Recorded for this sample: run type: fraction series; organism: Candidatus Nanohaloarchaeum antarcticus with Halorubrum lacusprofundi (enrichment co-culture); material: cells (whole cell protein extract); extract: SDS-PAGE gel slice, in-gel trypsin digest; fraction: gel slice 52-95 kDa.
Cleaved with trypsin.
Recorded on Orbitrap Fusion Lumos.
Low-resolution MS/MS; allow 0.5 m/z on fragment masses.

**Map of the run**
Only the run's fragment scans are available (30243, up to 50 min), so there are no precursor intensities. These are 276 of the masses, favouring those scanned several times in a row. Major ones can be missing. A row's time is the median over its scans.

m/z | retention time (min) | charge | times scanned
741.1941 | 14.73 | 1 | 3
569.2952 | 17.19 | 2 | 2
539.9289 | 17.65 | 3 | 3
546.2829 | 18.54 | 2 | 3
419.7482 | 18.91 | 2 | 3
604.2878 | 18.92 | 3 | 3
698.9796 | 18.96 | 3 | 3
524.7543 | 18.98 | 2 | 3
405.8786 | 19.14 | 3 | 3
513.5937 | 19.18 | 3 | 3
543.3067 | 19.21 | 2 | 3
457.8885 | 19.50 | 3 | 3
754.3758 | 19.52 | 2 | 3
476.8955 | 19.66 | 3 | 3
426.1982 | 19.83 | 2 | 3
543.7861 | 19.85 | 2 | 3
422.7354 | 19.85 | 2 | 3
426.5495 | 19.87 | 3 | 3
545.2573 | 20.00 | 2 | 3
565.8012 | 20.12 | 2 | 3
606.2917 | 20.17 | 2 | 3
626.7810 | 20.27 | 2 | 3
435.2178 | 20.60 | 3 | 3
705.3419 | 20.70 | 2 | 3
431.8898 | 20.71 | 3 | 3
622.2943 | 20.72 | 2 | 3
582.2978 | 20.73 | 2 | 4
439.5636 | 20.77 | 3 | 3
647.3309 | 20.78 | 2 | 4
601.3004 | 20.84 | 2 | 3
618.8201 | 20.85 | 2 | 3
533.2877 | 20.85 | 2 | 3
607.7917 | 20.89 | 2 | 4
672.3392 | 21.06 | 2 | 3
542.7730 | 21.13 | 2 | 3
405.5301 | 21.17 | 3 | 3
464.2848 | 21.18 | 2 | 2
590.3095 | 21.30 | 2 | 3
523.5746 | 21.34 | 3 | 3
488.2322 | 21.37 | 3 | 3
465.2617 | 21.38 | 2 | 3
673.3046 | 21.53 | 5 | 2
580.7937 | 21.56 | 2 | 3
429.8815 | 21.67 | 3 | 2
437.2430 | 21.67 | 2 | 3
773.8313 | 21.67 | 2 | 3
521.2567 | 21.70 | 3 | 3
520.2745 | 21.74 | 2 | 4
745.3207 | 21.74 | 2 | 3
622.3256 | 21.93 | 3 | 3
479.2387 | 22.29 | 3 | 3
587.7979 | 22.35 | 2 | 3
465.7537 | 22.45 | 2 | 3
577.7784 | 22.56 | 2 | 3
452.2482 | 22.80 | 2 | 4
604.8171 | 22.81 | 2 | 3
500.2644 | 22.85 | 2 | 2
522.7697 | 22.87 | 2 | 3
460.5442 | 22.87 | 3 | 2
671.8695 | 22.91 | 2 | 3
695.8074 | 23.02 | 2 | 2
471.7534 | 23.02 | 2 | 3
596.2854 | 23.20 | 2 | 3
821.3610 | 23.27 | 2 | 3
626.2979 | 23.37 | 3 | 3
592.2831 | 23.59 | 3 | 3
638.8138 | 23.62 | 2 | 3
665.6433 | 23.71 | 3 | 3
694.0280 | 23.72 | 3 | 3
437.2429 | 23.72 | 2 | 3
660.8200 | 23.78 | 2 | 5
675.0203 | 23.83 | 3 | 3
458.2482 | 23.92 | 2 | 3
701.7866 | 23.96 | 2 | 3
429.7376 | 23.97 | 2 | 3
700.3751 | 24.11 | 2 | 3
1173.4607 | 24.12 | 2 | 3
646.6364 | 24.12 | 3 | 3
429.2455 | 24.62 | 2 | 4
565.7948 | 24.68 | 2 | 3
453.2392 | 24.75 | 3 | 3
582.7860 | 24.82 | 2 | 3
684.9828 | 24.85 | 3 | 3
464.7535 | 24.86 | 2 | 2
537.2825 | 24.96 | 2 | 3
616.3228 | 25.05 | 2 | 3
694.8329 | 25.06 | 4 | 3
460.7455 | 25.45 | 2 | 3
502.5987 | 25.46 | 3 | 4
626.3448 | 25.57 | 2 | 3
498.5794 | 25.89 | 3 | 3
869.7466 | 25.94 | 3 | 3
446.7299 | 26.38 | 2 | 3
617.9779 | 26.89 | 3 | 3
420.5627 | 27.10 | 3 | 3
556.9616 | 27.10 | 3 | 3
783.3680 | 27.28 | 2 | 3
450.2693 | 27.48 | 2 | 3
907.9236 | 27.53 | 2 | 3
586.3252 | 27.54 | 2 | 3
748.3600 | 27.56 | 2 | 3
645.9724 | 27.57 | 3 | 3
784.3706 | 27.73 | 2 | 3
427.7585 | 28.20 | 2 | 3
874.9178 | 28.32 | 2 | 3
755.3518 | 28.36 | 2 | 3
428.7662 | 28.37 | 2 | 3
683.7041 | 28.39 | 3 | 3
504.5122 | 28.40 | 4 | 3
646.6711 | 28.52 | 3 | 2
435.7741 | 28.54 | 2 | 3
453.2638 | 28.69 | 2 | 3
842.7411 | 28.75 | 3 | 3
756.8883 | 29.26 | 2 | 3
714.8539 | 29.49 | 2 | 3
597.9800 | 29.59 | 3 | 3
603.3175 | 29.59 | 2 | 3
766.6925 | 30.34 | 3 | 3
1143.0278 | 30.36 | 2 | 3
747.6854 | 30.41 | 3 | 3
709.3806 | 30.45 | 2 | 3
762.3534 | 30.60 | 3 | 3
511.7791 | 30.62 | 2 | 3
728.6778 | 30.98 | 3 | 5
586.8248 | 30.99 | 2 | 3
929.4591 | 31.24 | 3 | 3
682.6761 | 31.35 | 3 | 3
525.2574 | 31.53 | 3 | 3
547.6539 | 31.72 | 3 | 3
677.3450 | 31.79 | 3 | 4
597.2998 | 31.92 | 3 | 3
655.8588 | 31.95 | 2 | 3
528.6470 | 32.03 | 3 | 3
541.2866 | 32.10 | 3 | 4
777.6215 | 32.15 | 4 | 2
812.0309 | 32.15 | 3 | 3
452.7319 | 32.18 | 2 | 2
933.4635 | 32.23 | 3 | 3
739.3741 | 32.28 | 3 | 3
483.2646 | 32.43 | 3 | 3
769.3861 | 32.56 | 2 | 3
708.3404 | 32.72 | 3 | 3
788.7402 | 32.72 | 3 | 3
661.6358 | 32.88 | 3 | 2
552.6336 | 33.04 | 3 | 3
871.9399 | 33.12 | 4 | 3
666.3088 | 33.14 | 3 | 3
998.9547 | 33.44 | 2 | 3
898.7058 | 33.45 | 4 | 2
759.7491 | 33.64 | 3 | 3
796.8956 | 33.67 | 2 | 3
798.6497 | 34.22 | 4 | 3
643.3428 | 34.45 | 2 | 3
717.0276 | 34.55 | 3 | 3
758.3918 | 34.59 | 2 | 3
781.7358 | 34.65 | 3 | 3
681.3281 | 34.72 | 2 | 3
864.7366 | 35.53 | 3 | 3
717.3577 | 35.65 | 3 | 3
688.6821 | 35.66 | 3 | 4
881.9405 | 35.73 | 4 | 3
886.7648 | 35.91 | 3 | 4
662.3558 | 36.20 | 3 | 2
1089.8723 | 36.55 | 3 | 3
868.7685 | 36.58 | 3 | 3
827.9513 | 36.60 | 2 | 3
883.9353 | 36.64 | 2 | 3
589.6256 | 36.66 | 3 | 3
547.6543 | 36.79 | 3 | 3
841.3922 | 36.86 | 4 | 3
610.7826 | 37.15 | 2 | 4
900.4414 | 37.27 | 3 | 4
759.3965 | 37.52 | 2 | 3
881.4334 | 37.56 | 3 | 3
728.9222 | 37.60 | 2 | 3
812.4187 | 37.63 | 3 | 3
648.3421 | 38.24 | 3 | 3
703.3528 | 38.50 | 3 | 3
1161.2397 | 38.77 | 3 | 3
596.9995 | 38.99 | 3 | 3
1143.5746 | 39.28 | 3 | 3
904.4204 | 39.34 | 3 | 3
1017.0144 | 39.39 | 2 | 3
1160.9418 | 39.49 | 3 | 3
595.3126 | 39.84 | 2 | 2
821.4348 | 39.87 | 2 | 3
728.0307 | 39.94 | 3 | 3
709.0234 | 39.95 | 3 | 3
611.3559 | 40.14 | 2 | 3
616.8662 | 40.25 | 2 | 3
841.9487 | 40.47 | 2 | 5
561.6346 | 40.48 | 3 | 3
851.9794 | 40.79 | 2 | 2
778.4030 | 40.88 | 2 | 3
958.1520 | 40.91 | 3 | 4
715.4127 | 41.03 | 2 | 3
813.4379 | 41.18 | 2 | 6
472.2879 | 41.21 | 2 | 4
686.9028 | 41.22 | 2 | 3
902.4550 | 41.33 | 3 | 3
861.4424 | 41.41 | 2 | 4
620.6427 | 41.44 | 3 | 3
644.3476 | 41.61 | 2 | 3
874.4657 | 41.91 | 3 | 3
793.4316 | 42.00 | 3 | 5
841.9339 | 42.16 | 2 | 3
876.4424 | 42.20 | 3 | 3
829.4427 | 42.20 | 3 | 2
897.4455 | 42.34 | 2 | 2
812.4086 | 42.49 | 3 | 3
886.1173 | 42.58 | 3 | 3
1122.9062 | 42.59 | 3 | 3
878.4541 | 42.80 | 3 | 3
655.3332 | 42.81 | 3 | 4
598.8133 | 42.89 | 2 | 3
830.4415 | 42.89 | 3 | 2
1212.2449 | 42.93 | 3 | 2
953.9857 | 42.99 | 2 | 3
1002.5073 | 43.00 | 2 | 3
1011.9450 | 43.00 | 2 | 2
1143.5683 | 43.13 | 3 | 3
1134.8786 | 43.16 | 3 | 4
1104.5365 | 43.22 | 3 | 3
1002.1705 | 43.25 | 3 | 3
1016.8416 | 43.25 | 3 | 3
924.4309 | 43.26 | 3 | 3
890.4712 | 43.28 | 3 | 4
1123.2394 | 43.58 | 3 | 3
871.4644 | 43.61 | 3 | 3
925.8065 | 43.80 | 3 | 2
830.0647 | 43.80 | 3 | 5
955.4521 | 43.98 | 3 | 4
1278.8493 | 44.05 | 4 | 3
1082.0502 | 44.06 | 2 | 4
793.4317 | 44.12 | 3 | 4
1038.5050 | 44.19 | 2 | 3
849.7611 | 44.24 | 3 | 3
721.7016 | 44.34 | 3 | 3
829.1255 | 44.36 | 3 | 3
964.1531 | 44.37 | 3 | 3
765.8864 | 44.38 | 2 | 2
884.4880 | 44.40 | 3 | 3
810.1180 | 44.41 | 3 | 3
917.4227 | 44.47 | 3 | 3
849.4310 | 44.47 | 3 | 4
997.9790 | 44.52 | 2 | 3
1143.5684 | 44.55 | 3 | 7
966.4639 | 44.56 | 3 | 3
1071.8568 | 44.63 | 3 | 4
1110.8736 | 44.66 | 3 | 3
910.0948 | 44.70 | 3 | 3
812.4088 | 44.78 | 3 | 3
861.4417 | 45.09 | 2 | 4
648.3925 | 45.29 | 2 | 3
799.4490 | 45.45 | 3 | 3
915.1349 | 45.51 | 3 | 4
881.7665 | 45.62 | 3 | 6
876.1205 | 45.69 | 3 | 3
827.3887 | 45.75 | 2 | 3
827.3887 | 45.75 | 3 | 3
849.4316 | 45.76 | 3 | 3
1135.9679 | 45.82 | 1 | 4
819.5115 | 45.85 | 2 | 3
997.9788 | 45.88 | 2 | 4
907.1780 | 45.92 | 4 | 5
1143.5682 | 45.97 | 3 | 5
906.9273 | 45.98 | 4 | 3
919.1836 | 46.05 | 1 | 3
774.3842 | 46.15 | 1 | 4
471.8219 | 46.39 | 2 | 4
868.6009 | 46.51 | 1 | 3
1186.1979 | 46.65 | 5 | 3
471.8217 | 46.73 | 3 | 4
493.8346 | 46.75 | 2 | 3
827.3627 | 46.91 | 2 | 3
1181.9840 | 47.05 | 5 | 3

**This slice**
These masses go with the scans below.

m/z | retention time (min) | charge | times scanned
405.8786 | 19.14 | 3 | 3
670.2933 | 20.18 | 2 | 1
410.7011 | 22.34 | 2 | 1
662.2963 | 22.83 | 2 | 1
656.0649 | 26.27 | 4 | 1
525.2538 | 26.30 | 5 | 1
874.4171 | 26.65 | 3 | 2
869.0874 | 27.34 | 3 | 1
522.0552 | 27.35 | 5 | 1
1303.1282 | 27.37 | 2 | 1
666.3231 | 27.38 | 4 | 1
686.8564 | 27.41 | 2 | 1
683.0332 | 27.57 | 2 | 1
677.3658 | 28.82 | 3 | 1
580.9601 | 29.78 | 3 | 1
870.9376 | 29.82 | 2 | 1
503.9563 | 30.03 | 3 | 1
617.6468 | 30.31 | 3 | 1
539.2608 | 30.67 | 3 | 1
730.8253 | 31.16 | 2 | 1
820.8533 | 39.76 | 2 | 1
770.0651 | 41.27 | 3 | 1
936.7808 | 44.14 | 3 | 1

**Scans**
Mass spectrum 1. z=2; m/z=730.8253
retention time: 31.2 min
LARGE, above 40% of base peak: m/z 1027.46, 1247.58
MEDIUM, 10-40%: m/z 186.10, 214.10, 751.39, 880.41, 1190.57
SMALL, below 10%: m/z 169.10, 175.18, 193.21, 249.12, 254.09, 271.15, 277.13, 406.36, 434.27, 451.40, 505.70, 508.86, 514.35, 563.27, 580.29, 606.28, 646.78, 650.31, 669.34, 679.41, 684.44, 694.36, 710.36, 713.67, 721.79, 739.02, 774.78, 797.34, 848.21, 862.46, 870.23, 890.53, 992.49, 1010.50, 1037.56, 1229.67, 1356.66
Annotated peaks: {"y1 +R": 175.18, "y3 +FE": 451.40, "y4 +E": 580.29, "y5 +N": 694.36, "y6 +G": 751.39, "y7 +E": 880.41, "y8 +F": 1027.46, "y9 +Y": 1190.57, "y10 +G": 1247.58, "b2 +NV": 214.10, "b3 +G": 271.15, "b6 +YFE": 710.36, "y7-18": 862.46, "y10-18": 1229.67, "b9-18": 992.49, "a2": 186.10}
ID: NVGYFEGNEFER
P(correct): 0.99
Alternative assignments: none in contention

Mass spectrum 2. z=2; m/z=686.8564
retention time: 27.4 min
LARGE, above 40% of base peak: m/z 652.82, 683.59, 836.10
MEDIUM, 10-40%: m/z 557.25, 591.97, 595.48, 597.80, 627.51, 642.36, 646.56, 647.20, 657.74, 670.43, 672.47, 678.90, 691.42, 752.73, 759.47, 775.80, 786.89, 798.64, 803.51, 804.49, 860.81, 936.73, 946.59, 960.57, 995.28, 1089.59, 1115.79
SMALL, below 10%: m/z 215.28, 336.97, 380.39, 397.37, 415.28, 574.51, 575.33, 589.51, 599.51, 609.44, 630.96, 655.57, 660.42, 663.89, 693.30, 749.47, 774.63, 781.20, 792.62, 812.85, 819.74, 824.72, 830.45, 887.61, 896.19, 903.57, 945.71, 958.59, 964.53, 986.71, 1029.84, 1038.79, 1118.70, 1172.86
Annotated peaks: nothing assigned
ID: unidentified

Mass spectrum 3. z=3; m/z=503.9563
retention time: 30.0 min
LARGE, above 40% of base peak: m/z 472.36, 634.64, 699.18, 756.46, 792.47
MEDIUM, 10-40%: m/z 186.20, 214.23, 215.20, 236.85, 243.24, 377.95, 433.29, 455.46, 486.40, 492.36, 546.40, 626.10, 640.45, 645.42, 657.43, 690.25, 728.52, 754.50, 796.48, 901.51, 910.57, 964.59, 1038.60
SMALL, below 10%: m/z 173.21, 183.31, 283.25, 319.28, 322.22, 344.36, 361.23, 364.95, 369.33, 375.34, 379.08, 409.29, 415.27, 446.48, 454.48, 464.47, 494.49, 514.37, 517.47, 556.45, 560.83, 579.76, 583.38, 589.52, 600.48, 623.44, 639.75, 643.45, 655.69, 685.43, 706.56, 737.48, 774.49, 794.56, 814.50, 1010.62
Annotated peaks: {"y3 +TVR": 375.34, "y4 +P": 472.36, "y4(2+)": 236.85, "y5 +Q": 600.48, "y6 +G": 657.43, "y7 +P": 754.50, "y7(2+)": 377.95, "y9 +PI": 964.59, "y10(2+) +R": 560.83, "y11(2+) +F": 634.64, "y12(2+) +E": 699.18, "b2 +IE": 243.24, "b4 +FR": 546.40, "b5 +P": 643.45, "b5(2+)": 322.22, "b6 +I": 756.46, "b8 +PG": 910.57, "b9 +Q": 1038.60, "y5-17": 583.38, "y7-17": 737.48, "a2": 215.20}
ID: IEFRPIPGQPTVR
P(correct): 0.99
Alternative assignments: none in contention

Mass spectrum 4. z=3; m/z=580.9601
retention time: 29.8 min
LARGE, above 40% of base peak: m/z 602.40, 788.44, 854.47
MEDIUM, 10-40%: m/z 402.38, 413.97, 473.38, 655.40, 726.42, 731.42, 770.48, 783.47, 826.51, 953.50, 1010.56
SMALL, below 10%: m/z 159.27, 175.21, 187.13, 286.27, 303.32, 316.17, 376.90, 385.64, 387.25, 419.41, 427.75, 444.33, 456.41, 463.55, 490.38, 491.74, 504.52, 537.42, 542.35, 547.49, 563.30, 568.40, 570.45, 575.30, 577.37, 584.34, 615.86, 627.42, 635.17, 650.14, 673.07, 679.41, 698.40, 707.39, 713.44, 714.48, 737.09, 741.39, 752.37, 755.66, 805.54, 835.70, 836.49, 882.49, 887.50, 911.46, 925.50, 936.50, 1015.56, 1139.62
Annotated peaks: {"y1 +R": 175.21, "y2 +Q": 303.32, "y3 +V": 402.38, "y4 +A": 473.38, "y5 +E": 602.40, "y6 +E": 731.42, "y7 +G": 788.44, "y8 +V": 887.50, "y8(2+)": 444.33, "y10 +GA": 1015.56, "y16(2+)": 835.70, "b5": 542.35, "b6 +L": 655.40, "b7 +A": 726.42, "b8 +G": 783.47, "b9 +A": 854.47, "b9(2+)": 427.75, "b10 +V": 953.50, "b11 +G": 1010.56, "b12 +E": 1139.62, "b12(2+)": 570.45, "y2-17": 286.27, "y5-18": 584.34, "y6-18": 713.44, "y7-18": 770.48, "b4-18": 387.25, "b9-18": 836.49, "a6": 627.42, "a7": 698.40, "y16-18(2+) or a9": 826.51}
ID: AGFEHLAGAVGEEAVQR
P(correct): 0.99
Alternative assignments: none in contention

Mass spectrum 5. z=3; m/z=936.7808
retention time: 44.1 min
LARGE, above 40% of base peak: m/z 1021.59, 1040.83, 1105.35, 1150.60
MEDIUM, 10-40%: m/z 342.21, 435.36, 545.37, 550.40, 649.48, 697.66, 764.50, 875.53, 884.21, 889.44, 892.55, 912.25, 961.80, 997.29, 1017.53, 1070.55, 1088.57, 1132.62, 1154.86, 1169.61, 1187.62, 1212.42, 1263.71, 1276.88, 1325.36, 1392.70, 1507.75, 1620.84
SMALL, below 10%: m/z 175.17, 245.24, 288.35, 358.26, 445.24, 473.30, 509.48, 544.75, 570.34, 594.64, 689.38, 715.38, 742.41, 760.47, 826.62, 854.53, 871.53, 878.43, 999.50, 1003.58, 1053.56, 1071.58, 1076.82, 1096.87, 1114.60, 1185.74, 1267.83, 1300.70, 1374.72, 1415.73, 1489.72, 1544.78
Annotated peaks: nothing assigned
ID: not identified

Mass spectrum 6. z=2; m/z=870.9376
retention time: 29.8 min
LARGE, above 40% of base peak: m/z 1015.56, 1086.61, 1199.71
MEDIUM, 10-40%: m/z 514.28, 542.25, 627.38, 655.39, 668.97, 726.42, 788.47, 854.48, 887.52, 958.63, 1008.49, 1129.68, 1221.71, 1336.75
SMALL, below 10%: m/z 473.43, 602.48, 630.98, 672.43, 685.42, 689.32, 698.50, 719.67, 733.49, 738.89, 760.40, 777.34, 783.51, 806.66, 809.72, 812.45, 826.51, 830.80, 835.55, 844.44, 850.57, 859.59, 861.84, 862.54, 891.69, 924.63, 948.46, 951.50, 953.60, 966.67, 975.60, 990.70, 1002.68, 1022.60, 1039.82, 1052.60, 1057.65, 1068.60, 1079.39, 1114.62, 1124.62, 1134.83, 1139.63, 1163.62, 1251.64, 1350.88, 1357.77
Same neutral mass as scan 4, at another charge and at about the same time. The peaks in common include scan 4's b10, b12, y4, y5, y7, y8, y10 and y16(2+).
Annotated peaks: {"y4": 473.43, "y5 +E": 602.48, "y7 +GE": 788.47, "y8 +V": 887.52, "y9 +A": 958.63, "y10 +G": 1015.56, "y11 +A": 1086.61, "y12 +L": 1199.71, "y13 +H": 1336.75, "y13(2+)": 668.97, "y14(2+) +E": 733.49, "y16(2+) +GF": 835.55, "b5": 542.25, "b6 +L": 655.39, "b7 +A": 726.42, "b8 +G": 783.51, "b9 +A": 854.48, "b10 +V": 953.60, "b12 +GE": 1139.63, "y11-18": 1068.60, "a5": 514.28, "a6": 627.38, "a7": 698.50}
ID: AGFEHLAGAVGEEAVQR
P(correct): 0.99
Alternative assignments: none in contention

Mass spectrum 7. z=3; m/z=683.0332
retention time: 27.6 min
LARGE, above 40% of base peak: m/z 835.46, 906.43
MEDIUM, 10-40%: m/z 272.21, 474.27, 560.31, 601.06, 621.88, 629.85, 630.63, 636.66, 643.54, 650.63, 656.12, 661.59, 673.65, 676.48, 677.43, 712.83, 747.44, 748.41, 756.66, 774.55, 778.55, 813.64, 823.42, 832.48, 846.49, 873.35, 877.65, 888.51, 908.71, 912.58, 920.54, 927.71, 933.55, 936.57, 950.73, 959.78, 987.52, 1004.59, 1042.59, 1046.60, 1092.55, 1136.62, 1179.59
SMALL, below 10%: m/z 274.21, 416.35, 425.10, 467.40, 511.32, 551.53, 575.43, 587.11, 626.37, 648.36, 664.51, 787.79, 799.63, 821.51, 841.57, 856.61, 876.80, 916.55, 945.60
Annotated peaks: {"y4": 474.27, "y5 +T": 575.43, "y6 +T": 676.48, "y7 +A": 747.44, "y8 +V": 846.49, "y9 +V": 945.60, "y10 +P": 1042.59, "y13(2+) +PGV": 648.36, "y18(2+)": 959.78, "b9": 1004.59, "b10(2+) +P": 551.53, "b11(2+) +V": 601.06, "b12(2+) +V": 650.63, "b16(2+)": 835.46, "b18(2+) +SD": 936.57, "y2-18": 272.21, "b8-17": 888.51, "y6 M+1": 677.43}
ID: KTAM[Oxidation]FRPGVPVVATTPSDR at M+1
P(correct): 0.95
Alternative assignments: none in contention

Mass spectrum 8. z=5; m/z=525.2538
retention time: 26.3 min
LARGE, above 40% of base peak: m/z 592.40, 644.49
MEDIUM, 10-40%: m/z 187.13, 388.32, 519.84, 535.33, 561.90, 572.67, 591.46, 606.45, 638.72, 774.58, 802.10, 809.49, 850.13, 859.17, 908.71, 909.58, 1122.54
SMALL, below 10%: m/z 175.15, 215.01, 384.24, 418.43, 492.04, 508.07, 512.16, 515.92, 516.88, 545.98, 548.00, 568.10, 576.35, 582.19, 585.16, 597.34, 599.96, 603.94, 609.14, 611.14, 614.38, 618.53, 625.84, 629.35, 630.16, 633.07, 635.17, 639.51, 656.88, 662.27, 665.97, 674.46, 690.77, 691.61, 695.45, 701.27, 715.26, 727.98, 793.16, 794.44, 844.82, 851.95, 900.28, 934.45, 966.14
Annotated peaks: {"y1 +R": 175.15, "y3 +NV": 388.32, "y4 +F": 535.33, "y5 +G": 592.40, "y6 +V": 691.61, "b8(2+)": 512.16, "b9 +V": 1122.54, "b9(2+)": 561.90, "b13(2+)": 774.58, "b13(3+)": 516.88, "b15(3+) +PG": 568.10, "b16(2+) +D": 908.71, "b16(3+)": 606.45, "b17(2+) +N": 966.14, "b17(3+)": 644.49, "a2": 187.13, "b11(2+) or y6-17": 674.46}
ID: TIEM[Oxidation]HHEEVPKAEPGDNVGFNVR at M+1
P(correct): 0.98
Alternative assignments: none in contention

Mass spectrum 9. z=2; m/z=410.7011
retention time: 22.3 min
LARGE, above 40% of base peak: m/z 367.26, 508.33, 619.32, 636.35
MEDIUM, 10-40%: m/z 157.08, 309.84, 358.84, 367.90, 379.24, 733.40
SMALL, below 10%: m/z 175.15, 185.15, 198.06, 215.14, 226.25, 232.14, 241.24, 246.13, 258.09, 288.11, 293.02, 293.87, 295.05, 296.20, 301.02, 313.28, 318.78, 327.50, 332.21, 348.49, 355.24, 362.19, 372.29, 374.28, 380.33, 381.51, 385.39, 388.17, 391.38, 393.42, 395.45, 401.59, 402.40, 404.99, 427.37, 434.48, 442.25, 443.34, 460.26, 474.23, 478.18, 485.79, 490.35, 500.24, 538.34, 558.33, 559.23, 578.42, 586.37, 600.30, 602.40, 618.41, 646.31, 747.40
Annotated peaks: {"y1 +R": 175.15, "y2 +G": 232.14, "y3 +F": 379.24, "y4 +E": 508.33, "y5 +Q": 636.35, "y6 +P": 733.40, "y6(2+)": 367.26, "b2 +SP": 185.15, "b3 +Q": 313.28, "b4 +E": 442.25, "b6 +FG": 646.31, "y2-17": 215.14, "y3-17": 362.19, "y4-18": 490.35, "y5-17": 619.32, "y5-18(2+)": 309.84, "a2 or y1-18": 157.08, "y5-18 or a6": 618.41, "y3 M+1": 380.33}
ID: SPQEFGR
P(correct): 0.99
Alternative assignments: none in contention

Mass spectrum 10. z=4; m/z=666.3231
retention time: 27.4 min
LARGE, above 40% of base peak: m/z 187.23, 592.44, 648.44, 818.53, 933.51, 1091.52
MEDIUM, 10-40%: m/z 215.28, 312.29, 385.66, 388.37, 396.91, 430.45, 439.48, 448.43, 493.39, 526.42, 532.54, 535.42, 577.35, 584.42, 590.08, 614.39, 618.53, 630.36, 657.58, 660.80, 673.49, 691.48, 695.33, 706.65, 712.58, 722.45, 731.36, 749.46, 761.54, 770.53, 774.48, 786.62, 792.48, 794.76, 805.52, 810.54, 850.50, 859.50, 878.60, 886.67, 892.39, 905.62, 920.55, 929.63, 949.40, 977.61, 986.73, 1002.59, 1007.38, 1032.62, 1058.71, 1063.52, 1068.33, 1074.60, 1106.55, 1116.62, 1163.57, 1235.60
Annotated peaks: {"y3 +NVR": 388.37, "y4 +F": 535.42, "y5 +G": 592.44, "y6 +V": 691.48, "y7 +N": 805.52, "y8 +D": 920.55, "y9 +G": 977.61, "y10 +P": 1074.60, "b2 +TI": 215.28, "b6": 749.46, "b7 +E": 878.60, "b8(2+) +E[Carbamidomethyl]": 532.54, "b9 +V": 1163.57, "b11(2+) +PK": 695.33, "b16(2+)": 929.63, "b17(2+) +N": 986.73, "y6-18": 673.49, "b6-18": 731.36, "a2": 187.23}
ID: TIEMHHEE[Carbamidomethyl]VPKAEPGDNVGFNVR
P(correct): 0.20
Alternative assignments: TIEMHHEEVPKAE[Carbamidomethyl]PGDNVGFNVR 0.15; TIEMH[Carbamidomethyl]HEEVPKAEPGDNVGFNVR 0.10; TIEMHH[Carbamidomethyl]EEVPKAEPGDNVGFNVR 0.10
The peaks do not settle the modification site.

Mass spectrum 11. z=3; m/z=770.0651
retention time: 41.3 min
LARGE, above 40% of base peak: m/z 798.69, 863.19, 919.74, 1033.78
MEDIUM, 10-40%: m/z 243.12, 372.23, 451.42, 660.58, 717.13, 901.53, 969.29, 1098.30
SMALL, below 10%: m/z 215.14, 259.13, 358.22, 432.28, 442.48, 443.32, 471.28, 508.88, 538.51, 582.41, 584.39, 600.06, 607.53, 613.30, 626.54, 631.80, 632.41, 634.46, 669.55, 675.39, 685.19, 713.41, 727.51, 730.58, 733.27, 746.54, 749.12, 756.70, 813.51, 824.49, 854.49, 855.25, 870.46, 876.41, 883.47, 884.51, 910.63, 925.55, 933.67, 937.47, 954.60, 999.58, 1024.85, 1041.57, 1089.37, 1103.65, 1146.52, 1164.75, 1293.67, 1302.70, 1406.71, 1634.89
Annotated peaks: {"y4": 432.28, "y8": 901.53, "y8(2+)": 451.42, "y9(2+) +D": 508.88, "y10(2+) +F": 582.41, "y11(2+) +V": 631.80, "y12(2+) +G": 660.58, "y13(2+) +L": 717.13, "y14(2+) +Y": 798.69, "y15(2+) +E": 863.19, "y16(2+) +L": 919.74, "y17(2+) +V": 969.29, "y18(2+) +E": 1033.78, "y19(2+) +E": 1098.30, "b2 +LE": 243.12, "b3 +E": 372.23, "b4 +V": 471.28, "b5 +L": 584.39, "b6 +E": 713.41, "b7 +Y": 876.41, "y3-17": 358.22, "y8-18": 883.47, "y9-17": 999.58, "y12-17": 1302.70, "y16-18(2+)": 910.63, "y18-18(2+)": 1024.85, "a2": 215.14, "a4": 443.32}
ID: LEEVLEYLGVFDPTRDGSLR
P(correct): 0.99
Alternative assignments: none in contention

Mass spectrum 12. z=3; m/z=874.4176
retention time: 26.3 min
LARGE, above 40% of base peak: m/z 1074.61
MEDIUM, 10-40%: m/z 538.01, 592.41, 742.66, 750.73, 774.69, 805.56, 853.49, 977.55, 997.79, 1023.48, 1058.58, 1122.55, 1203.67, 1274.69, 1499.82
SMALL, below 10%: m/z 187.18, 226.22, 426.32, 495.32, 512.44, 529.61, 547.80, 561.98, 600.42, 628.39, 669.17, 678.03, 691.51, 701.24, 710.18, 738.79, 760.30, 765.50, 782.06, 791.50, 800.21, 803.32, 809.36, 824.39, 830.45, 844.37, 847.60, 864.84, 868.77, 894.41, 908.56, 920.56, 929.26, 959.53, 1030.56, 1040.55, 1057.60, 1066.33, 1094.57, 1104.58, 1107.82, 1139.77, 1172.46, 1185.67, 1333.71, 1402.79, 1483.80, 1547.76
Annotated peaks: {"y5": 592.41, "y6 +V": 691.51, "y7 +N": 805.56, "y8 +D": 920.56, "y9 +G": 977.55, "y10 +P": 1074.61, "y10(2+)": 538.01, "y11 +E": 1203.67, "y12 +A": 1274.69, "y13 +K": 1402.79, "y14 +P": 1499.82, "y14(2+)": 750.73, "y15(2+) +V": 800.21, "y17(2+) +EE": 929.26, "y18(2+) +H": 997.79, "y19(2+) +H": 1066.33, "y20(2+) +M[Oxidation]": 1139.77, "b5": 628.39, "b7 +HE": 894.41, "b8 +E": 1023.48, "b8(2+)": 512.44, "b9 +V": 1122.55, "b12(2+) +PKA": 710.18, "b13 +E": 1547.76, "b13(2+)": 774.69, "y9-18": 959.53, "y11-18": 1185.67, "b9-18": 1104.58, "a2": 187.18, "a9": 1094.57, "prec-18(3+)": 868.77}
ID: TIEM[Oxidation]HHEEVPKAEPGDNVGFNVR
P(correct): 0.99
Alternative assignments: none in contention

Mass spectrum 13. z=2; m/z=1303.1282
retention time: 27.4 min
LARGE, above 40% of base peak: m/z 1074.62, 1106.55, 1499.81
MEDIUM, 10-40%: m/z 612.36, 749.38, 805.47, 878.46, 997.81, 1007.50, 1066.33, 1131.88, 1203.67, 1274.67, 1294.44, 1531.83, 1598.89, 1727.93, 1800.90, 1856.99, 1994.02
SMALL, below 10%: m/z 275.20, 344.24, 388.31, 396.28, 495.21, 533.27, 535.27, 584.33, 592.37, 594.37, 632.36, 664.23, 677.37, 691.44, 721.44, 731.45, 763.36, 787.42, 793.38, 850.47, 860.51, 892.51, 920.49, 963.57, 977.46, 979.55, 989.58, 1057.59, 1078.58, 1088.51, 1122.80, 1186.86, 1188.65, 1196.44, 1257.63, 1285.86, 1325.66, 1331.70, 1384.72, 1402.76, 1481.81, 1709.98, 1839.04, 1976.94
Against scan 12, this peptide measures about 15.99 Da lighter. Shared peaks include that scan's y7, y8, y9, y10, y12, y14, y18(2+) and y19(2+). Moved by the same mass: that scan's b5 to 612.36, b7 to 878.46, b8 to 1007.50, b9 to 1106.55, b13 to 1531.83.
Annotated peaks: {"y3 +NVR": 388.31, "y4 +F": 535.27, "y5 +G": 592.37, "y6 +V": 691.44, "y7 +N": 805.47, "y8 +D": 920.49, "y9 +G": 977.46, "y10 +P": 1074.62, "y12 +AE": 1274.67, "y14 +PK": 1499.81, "y15 +V": 1598.89, "y16 +E": 1727.93, "y17 +E": 1856.99, "y18 +H": 1994.02, "y18(2+)": 997.81, "y19(2+) +H": 1066.33, "y20(2+) +M": 1131.88, "b3 +TIE": 344.24, "b5 +MH": 612.36, "b6 +H": 749.38, "b7 +E": 878.46, "b8 +E": 1007.50, "b9 +V": 1106.55, "b11 +PK": 1331.70, "b13 +AE": 1531.83, "b16 +PGD": 1800.90, "y10-17": 1057.59, "y12-17": 1257.63, "y14-18": 1481.81, "y16-18": 1709.98, "y17-18": 1839.04, "b5-18": 594.37, "b6-18": 731.45, "b7-18": 860.51, "b8-18": 989.58, "b9-18": 1088.51, "a5": 584.33, "a6": 721.44, "a7": 850.47, "a8": 979.55, "a9": 1078.58, "y11 or b10": 1203.67, "prec-18(2+)": 1294.44}
ID: TIEMHHEEVPKAEPGDNVGFNVR
P(correct): 0.99
Alternative assignments: none in contention

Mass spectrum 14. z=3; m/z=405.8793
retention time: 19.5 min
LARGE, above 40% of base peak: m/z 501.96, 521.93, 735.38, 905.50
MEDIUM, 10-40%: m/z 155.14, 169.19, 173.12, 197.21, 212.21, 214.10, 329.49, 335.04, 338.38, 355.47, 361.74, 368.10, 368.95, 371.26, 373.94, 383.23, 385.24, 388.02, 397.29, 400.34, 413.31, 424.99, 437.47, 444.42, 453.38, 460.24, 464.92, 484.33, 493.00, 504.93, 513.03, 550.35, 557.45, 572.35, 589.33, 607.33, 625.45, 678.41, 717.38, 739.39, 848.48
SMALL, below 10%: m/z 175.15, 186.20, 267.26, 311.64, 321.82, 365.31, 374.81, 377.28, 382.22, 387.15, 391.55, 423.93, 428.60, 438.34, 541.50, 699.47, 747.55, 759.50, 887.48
Annotated peaks: {"y3 +HEK": 413.31, "y4 +H": 550.35, "y5 +G": 607.33, "y6 +A": 678.41, "y7 +G": 735.38, "y8 +I": 848.48, "y8(2+)": 424.99, "y9 +G": 905.50, "y9(2+)": 453.38, "y10(2+) +P": 501.96, "y10(3+)": 335.04, "b2 +VN": 214.10, "y5-18": 589.33, "y10-18(2+)": 493.00, "a2": 186.20}
ID: VNPGIGAGHHEK
P(correct): 0.99
Alternative assignments: none in contention

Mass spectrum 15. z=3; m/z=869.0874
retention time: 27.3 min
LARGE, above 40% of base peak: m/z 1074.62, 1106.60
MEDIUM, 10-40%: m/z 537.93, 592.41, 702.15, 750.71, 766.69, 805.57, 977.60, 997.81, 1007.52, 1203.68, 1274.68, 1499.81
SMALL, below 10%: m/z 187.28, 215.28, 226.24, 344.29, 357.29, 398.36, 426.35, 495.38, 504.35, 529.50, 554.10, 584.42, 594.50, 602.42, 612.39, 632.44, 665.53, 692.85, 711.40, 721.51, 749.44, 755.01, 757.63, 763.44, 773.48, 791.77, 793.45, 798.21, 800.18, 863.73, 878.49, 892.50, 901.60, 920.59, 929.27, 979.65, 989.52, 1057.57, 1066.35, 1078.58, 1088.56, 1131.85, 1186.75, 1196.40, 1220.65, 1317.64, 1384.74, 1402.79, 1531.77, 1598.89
Same neutral mass as scan 13, in a different charge state and at about the same time. The peaks in common include that scan's y9, y10, y12, y14, y15, y18(2+), y19(2+) and y20(2+).
Annotated peaks: {"y5": 592.41, "y7 +NV": 805.57, "y8 +D": 920.59, "y9 +G": 977.60, "y10 +P": 1074.62, "y12 +AE": 1274.68, "y14 +PK": 1499.81, "y14(2+)": 750.71, "y15 +V": 1598.89, "y15(2+)": 800.18, "y17(2+) +EE": 929.27, "y18(2+) +H": 997.81, "y19(2+) +H": 1066.35, "y20(2+) +M": 1131.85, "y21(2+) +E": 1196.40, "b2 +TI": 215.28, "b3 +E": 344.29, "b5 +MH": 612.39, "b6 +H": 749.44, "b7 +E": 878.49, "b8 +E": 1007.52, "b8(2+)": 504.35, "b9 +V": 1106.60, "b13": 1531.77, "b13(2+)": 766.69, "b8-18": 989.52, "b9-18": 1088.56, "b13-18(2+)": 757.63, "a2": 187.28, "a5": 584.42, "a9": 1078.58, "y10(2+) or b14-18(3+)": 537.93, "y13(2+) or b12(2+)": 702.15, "y11 or b10": 1203.68}
ID: TIEMHHEEVPKAEPGDNVGFNVR
P(correct): 0.99
Alternative assignments: none in contention

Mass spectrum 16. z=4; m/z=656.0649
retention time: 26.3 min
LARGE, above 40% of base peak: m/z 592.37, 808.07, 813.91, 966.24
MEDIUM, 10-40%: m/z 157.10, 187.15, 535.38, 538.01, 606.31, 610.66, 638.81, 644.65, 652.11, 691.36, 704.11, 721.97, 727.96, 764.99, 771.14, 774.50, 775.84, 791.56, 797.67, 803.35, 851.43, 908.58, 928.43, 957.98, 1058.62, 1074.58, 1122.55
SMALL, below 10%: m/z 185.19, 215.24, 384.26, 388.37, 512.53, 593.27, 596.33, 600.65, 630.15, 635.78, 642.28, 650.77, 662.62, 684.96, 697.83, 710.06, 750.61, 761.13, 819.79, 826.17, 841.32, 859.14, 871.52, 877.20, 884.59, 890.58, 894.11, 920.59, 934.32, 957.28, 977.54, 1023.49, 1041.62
Same neutral mass as scan 12, at another charge and at about the same time. Recurring here: scan 12's b13(2+), y5, y6, y8, y9, y10, y10(2+) and y14(2+).
Annotated peaks: {"y3 +NVR": 388.37, "y4 +F": 535.38, "y5 +G": 592.37, "y6 +V": 691.36, "y8 +DN": 920.59, "y9 +G": 977.54, "y10 +P": 1074.58, "y10(2+)": 538.01, "y14(2+)": 750.61, "y21(3+)": 803.35, "b2 +TI": 215.24, "b8": 1023.49, "b8(2+)": 512.53, "b9 +V": 1122.55, "b10(2+) +P": 610.66, "b12(2+) +KA": 710.06, "b13(2+) +E": 774.50, "b15(2+) +PG": 851.43, "b17(2+) +DN": 966.24, "b17(3+)": 644.65, "y1-18": 157.10, "b14-18(2+)": 813.91, "a2": 187.15, "y5 M+1": 593.27}
ID: TIEM[Oxidation]HHEEVPKAEPGDNVGFNVR
P(correct): 0.99
Alternative assignments: none in contention

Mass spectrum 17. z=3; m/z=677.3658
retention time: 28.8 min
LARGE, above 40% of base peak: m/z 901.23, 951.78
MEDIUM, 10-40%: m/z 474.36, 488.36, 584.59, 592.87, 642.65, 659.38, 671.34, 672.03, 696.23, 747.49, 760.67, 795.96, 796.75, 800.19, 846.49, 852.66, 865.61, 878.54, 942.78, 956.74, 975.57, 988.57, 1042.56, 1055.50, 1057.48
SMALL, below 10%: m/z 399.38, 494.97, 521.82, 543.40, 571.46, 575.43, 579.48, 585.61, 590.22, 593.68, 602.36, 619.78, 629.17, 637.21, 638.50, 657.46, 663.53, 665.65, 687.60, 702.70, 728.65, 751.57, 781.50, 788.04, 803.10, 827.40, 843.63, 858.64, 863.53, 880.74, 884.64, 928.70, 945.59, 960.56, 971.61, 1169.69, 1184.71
Annotated peaks: {"y4": 474.36, "y5 +T": 575.43, "y7 +AT": 747.49, "y8 +V": 846.49, "y9 +V": 945.59, "y10 +P": 1042.56, "y10(2+)": 521.82, "y15(2+)": 800.19, "y16(2+) +M": 865.61, "y17(2+) +A": 901.23, "y18(2+) +T": 951.78, "b5": 579.48, "b9": 988.57, "b9(2+)": 494.97, "b10(2+) +P": 543.40, "b11 +V": 1184.71, "b11(2+)": 592.87, "b12(2+) +V": 642.65, "b14(2+) +AT": 728.65, "y6-17": 659.38, "y18-18(2+)": 942.78}
ID: KTAMFRPGVPVVATTPSDR
P(correct): 0.99
Alternative assignments: none in contention

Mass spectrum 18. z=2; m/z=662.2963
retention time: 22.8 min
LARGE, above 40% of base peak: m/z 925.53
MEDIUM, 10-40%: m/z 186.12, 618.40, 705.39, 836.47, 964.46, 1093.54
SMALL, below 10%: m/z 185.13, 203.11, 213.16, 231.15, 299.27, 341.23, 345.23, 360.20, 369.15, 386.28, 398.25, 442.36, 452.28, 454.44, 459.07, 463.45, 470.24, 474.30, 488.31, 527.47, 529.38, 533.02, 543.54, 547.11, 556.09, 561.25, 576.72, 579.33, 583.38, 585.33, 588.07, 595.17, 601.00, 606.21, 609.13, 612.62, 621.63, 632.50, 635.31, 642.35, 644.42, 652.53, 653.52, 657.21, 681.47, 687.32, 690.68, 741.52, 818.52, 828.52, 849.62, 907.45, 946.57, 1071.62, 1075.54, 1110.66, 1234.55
Annotated peaks: {"y3 +AVR": 345.23, "y4 +E": 474.30, "y6 +GS": 618.40, "y7 +S": 705.39, "y8 +M": 836.47, "y9 +A": 907.45, "y10 +G": 964.46, "y11 +E": 1093.54, "b2 +TE": 231.15, "b3 +E": 360.20, "y11-18": 1075.54, "b2-18": 213.16, "b5-18": 470.24, "a2": 203.11, "prec-18(2+)": 653.52}
ID: TEEGAMSGSEAVR
P(correct): 0.99
Alternative assignments: none in contention

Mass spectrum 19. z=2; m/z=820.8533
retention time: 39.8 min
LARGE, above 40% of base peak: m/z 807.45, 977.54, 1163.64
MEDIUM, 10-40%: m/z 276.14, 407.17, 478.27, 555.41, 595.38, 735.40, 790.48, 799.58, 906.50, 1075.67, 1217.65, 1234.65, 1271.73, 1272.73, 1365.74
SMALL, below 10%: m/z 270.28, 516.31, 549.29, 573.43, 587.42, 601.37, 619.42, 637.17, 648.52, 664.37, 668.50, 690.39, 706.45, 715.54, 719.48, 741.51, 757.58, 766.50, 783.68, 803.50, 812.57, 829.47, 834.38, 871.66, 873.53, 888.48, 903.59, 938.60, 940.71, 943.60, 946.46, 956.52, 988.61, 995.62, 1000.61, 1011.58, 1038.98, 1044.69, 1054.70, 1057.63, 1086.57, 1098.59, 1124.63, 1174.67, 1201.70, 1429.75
Annotated peaks: {"y4": 595.38, "y6 +PD": 807.45, "y7 +V": 906.50, "y8 +A": 977.54, "y9 +W": 1163.64, "y10 +A": 1234.65, "y11 +M": 1365.74, "b2 +C[Carbamidomethyl]D": 276.14, "b3 +M": 407.17, "b4 +A": 478.27, "b5 +W": 664.37, "b6 +A": 735.40, "b7 +V": 834.38, "y6-17": 790.48, "y7-18": 888.48, "y10-17": 1217.65}
ID: C[Carbamidomethyl]DMAWAVPDSFWR
P(correct): 0.99
Alternative assignments: none in contention

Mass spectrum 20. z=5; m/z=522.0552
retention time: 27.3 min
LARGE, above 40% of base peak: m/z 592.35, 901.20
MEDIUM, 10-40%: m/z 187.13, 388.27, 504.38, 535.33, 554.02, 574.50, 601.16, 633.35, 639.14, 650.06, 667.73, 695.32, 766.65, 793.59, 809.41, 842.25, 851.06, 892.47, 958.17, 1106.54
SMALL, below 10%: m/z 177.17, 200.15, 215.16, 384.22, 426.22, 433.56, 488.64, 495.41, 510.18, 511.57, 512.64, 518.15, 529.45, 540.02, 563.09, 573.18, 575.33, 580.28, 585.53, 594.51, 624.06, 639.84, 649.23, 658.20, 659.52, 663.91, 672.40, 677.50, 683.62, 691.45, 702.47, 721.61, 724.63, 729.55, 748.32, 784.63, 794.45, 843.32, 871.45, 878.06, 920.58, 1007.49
Annotated peaks: {"y3 +NVR": 388.27, "y4 +F": 535.33, "y5 +G": 592.35, "y6 +V": 691.45, "y8 +DN": 920.58, "b2 +TI": 215.16, "b8(2+)": 504.38, "b9 +V": 1106.54, "b9(2+)": 554.02, "b13(2+)": 766.65, "b16(2+) +PGD": 901.20, "b16(3+)": 601.16, "b17(2+) +N": 958.17, "b17(3+)": 639.14, "a2": 187.13}
ID: TIEMHHEEVPKAEPGDNVGFNVR at M+1
P(correct): 0.99
Alternative assignments: none in contention

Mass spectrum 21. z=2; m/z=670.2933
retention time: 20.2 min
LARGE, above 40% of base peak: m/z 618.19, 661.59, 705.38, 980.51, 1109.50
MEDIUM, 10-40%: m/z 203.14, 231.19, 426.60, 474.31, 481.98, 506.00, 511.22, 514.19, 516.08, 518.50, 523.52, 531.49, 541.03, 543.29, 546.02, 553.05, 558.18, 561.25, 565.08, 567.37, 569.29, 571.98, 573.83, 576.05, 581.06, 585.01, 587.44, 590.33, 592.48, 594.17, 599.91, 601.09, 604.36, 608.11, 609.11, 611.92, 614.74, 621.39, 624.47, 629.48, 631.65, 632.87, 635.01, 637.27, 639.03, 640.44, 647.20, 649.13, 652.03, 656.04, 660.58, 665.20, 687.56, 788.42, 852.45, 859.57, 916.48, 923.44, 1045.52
Compared with scan 18, the neutral mass is about 15.99 Da heavier. Recurring here: scan 18's b2, y4, y6 and y7. Moved by the same mass: scan 18's y8 to 852.45, y9 to 923.44, y10 to 980.51, y11 to 1109.50.
Annotated peaks: {"y4": 474.31, "y5 +S": 561.25, "y6 +G": 618.19, "y7 +S": 705.38, "y8 +M[Oxidation]": 852.45, "y9 +A": 923.44, "y10 +G": 980.51, "y11 +E": 1109.50, "b2 +TE": 231.19, "y5-18": 543.29, "a2": 203.14, "prec-18(2+)": 661.59}
ID: TEEGAM[Oxidation]SGSEAVR
P(correct): 0.99
Alternative assignments: none in contention

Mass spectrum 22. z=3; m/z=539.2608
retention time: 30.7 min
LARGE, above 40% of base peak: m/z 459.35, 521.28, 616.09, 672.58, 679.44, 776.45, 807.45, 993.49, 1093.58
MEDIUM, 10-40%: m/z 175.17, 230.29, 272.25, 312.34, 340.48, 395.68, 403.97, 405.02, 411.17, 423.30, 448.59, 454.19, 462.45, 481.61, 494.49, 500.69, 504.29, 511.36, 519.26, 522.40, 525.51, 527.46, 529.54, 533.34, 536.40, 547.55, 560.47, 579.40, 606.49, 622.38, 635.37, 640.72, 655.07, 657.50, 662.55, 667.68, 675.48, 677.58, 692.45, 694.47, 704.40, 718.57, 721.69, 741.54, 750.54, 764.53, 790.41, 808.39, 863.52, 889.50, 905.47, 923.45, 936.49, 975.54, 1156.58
Annotated peaks: {"y1 +R": 175.17, "y2 +H": 312.34, "y3 +F": 459.35, "y3(2+)": 230.29, "y4 +Y": 622.38, "y5 +G": 679.44, "y7 +DE": 923.45, "y7(2+)": 462.45, "y9 +GI": 1093.58, "y9(2+)": 547.55, "y10(2+) +H": 616.09, "y11(2+) +L": 672.58, "y13(2+) +GV": 750.54, "b3 +DGV": 272.25, "b6 +LHG": 579.40, "b7 +I": 692.45, "b8 +D": 807.45, "b9 +E": 936.49, "b10 +G": 993.49, "b11 +Y": 1156.58, "y6-18": 790.41, "y7-18": 905.47, "y13-18(2+)": 741.54, "b5-18": 504.29, "b10-18": 975.54, "prec-18(3+)": 533.34}
ID: DGVLHGIDEGYFHR at M+1
P(correct): 0.99
Alternative assignments: none in contention

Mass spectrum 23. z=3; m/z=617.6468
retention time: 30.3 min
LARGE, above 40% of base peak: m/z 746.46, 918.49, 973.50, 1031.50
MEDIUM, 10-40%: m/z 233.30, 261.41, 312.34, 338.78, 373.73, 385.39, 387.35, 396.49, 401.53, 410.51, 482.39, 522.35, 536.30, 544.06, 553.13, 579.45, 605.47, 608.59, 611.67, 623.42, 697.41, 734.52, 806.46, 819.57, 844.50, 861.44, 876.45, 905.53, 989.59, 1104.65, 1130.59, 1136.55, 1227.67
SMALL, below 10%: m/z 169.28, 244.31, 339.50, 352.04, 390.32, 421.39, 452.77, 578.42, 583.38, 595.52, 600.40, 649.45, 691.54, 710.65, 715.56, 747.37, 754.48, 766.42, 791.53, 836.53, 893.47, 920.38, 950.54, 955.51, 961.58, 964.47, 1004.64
Annotated peaks: {"y3 +MDR": 421.39, "y4 +D": 536.30, "y5 +I": 649.45, "y6 +P": 746.46, "y6(2+)": 373.73, "y7 +D": 861.44, "y8 +G": 918.49, "y9 +I": 1031.50, "y10 +V": 1130.59, "y11 +P": 1227.67, "b3 +RLD": 385.39, "b4 +H": 522.35, "b5 +T": 623.42, "b5(2+)": 312.34, "b7 +PV": 819.57, "b7(2+)": 410.51, "b9 +IG": 989.59, "b10 +D": 1104.65, "b10(2+)": 553.13, "b13(2+) +PID": 715.56, "b10-18(2+)": 544.06, "b11(3+) or b7-18(2+)": 401.53, "y11-18(2+) or b5-18": 605.47, "prec-18(3+)": 611.67, "y6 M+1": 747.37}
ID: RLDHTPVIGDPIDMDR at M+1
P(correct): 0.99
Alternative assignments: none in contention

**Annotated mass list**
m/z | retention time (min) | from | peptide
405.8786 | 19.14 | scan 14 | VNPGIGAGHHEK
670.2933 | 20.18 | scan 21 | TEEGAM[Oxidation]SGSEAVR
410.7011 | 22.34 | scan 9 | SPQEFGR
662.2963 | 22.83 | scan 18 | TEEGAMSGSEAVR
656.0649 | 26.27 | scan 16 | TIEM[Oxidation]HHEEVPKAEPGDNVGFNVR
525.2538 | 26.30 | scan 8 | TIEM[Oxidation]HHEEVPKAEPGDNVGFNVR at M+1
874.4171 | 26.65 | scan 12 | TIEM[Oxidation]HHEEVPKAEPGDNVGFNVR
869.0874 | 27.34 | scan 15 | TIEMHHEEVPKAEPGDNVGFNVR
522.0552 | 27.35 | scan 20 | TIEMHHEEVPKAEPGDNVGFNVR at M+1
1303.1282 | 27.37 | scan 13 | TIEMHHEEVPKAEPGDNVGFNVR
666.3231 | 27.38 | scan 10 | TIEMHHEE[Carbamidomethyl]VPKAEPGDNVGFNVR (only a guess)
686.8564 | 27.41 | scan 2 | no label
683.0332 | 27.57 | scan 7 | KTAM[Oxidation]FRPGVPVVATTPSDR at M+1
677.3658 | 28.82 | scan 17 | KTAMFRPGVPVVATTPSDR
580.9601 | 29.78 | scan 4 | AGFEHLAGAVGEEAVQR
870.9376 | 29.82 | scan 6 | AGFEHLAGAVGEEAVQR
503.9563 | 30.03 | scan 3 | IEFRPIPGQPTVR
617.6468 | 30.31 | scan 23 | RLDHTPVIGDPIDMDR at M+1
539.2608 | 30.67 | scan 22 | DGVLHGIDEGYFHR at M+1
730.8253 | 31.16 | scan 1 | NVGYFEGNEFER
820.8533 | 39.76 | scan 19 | C[Carbamidomethyl]DMAWAVPDSFWR
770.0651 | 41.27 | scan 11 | LEEVLEYLGVFDPTRDGSLR
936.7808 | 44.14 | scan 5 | no label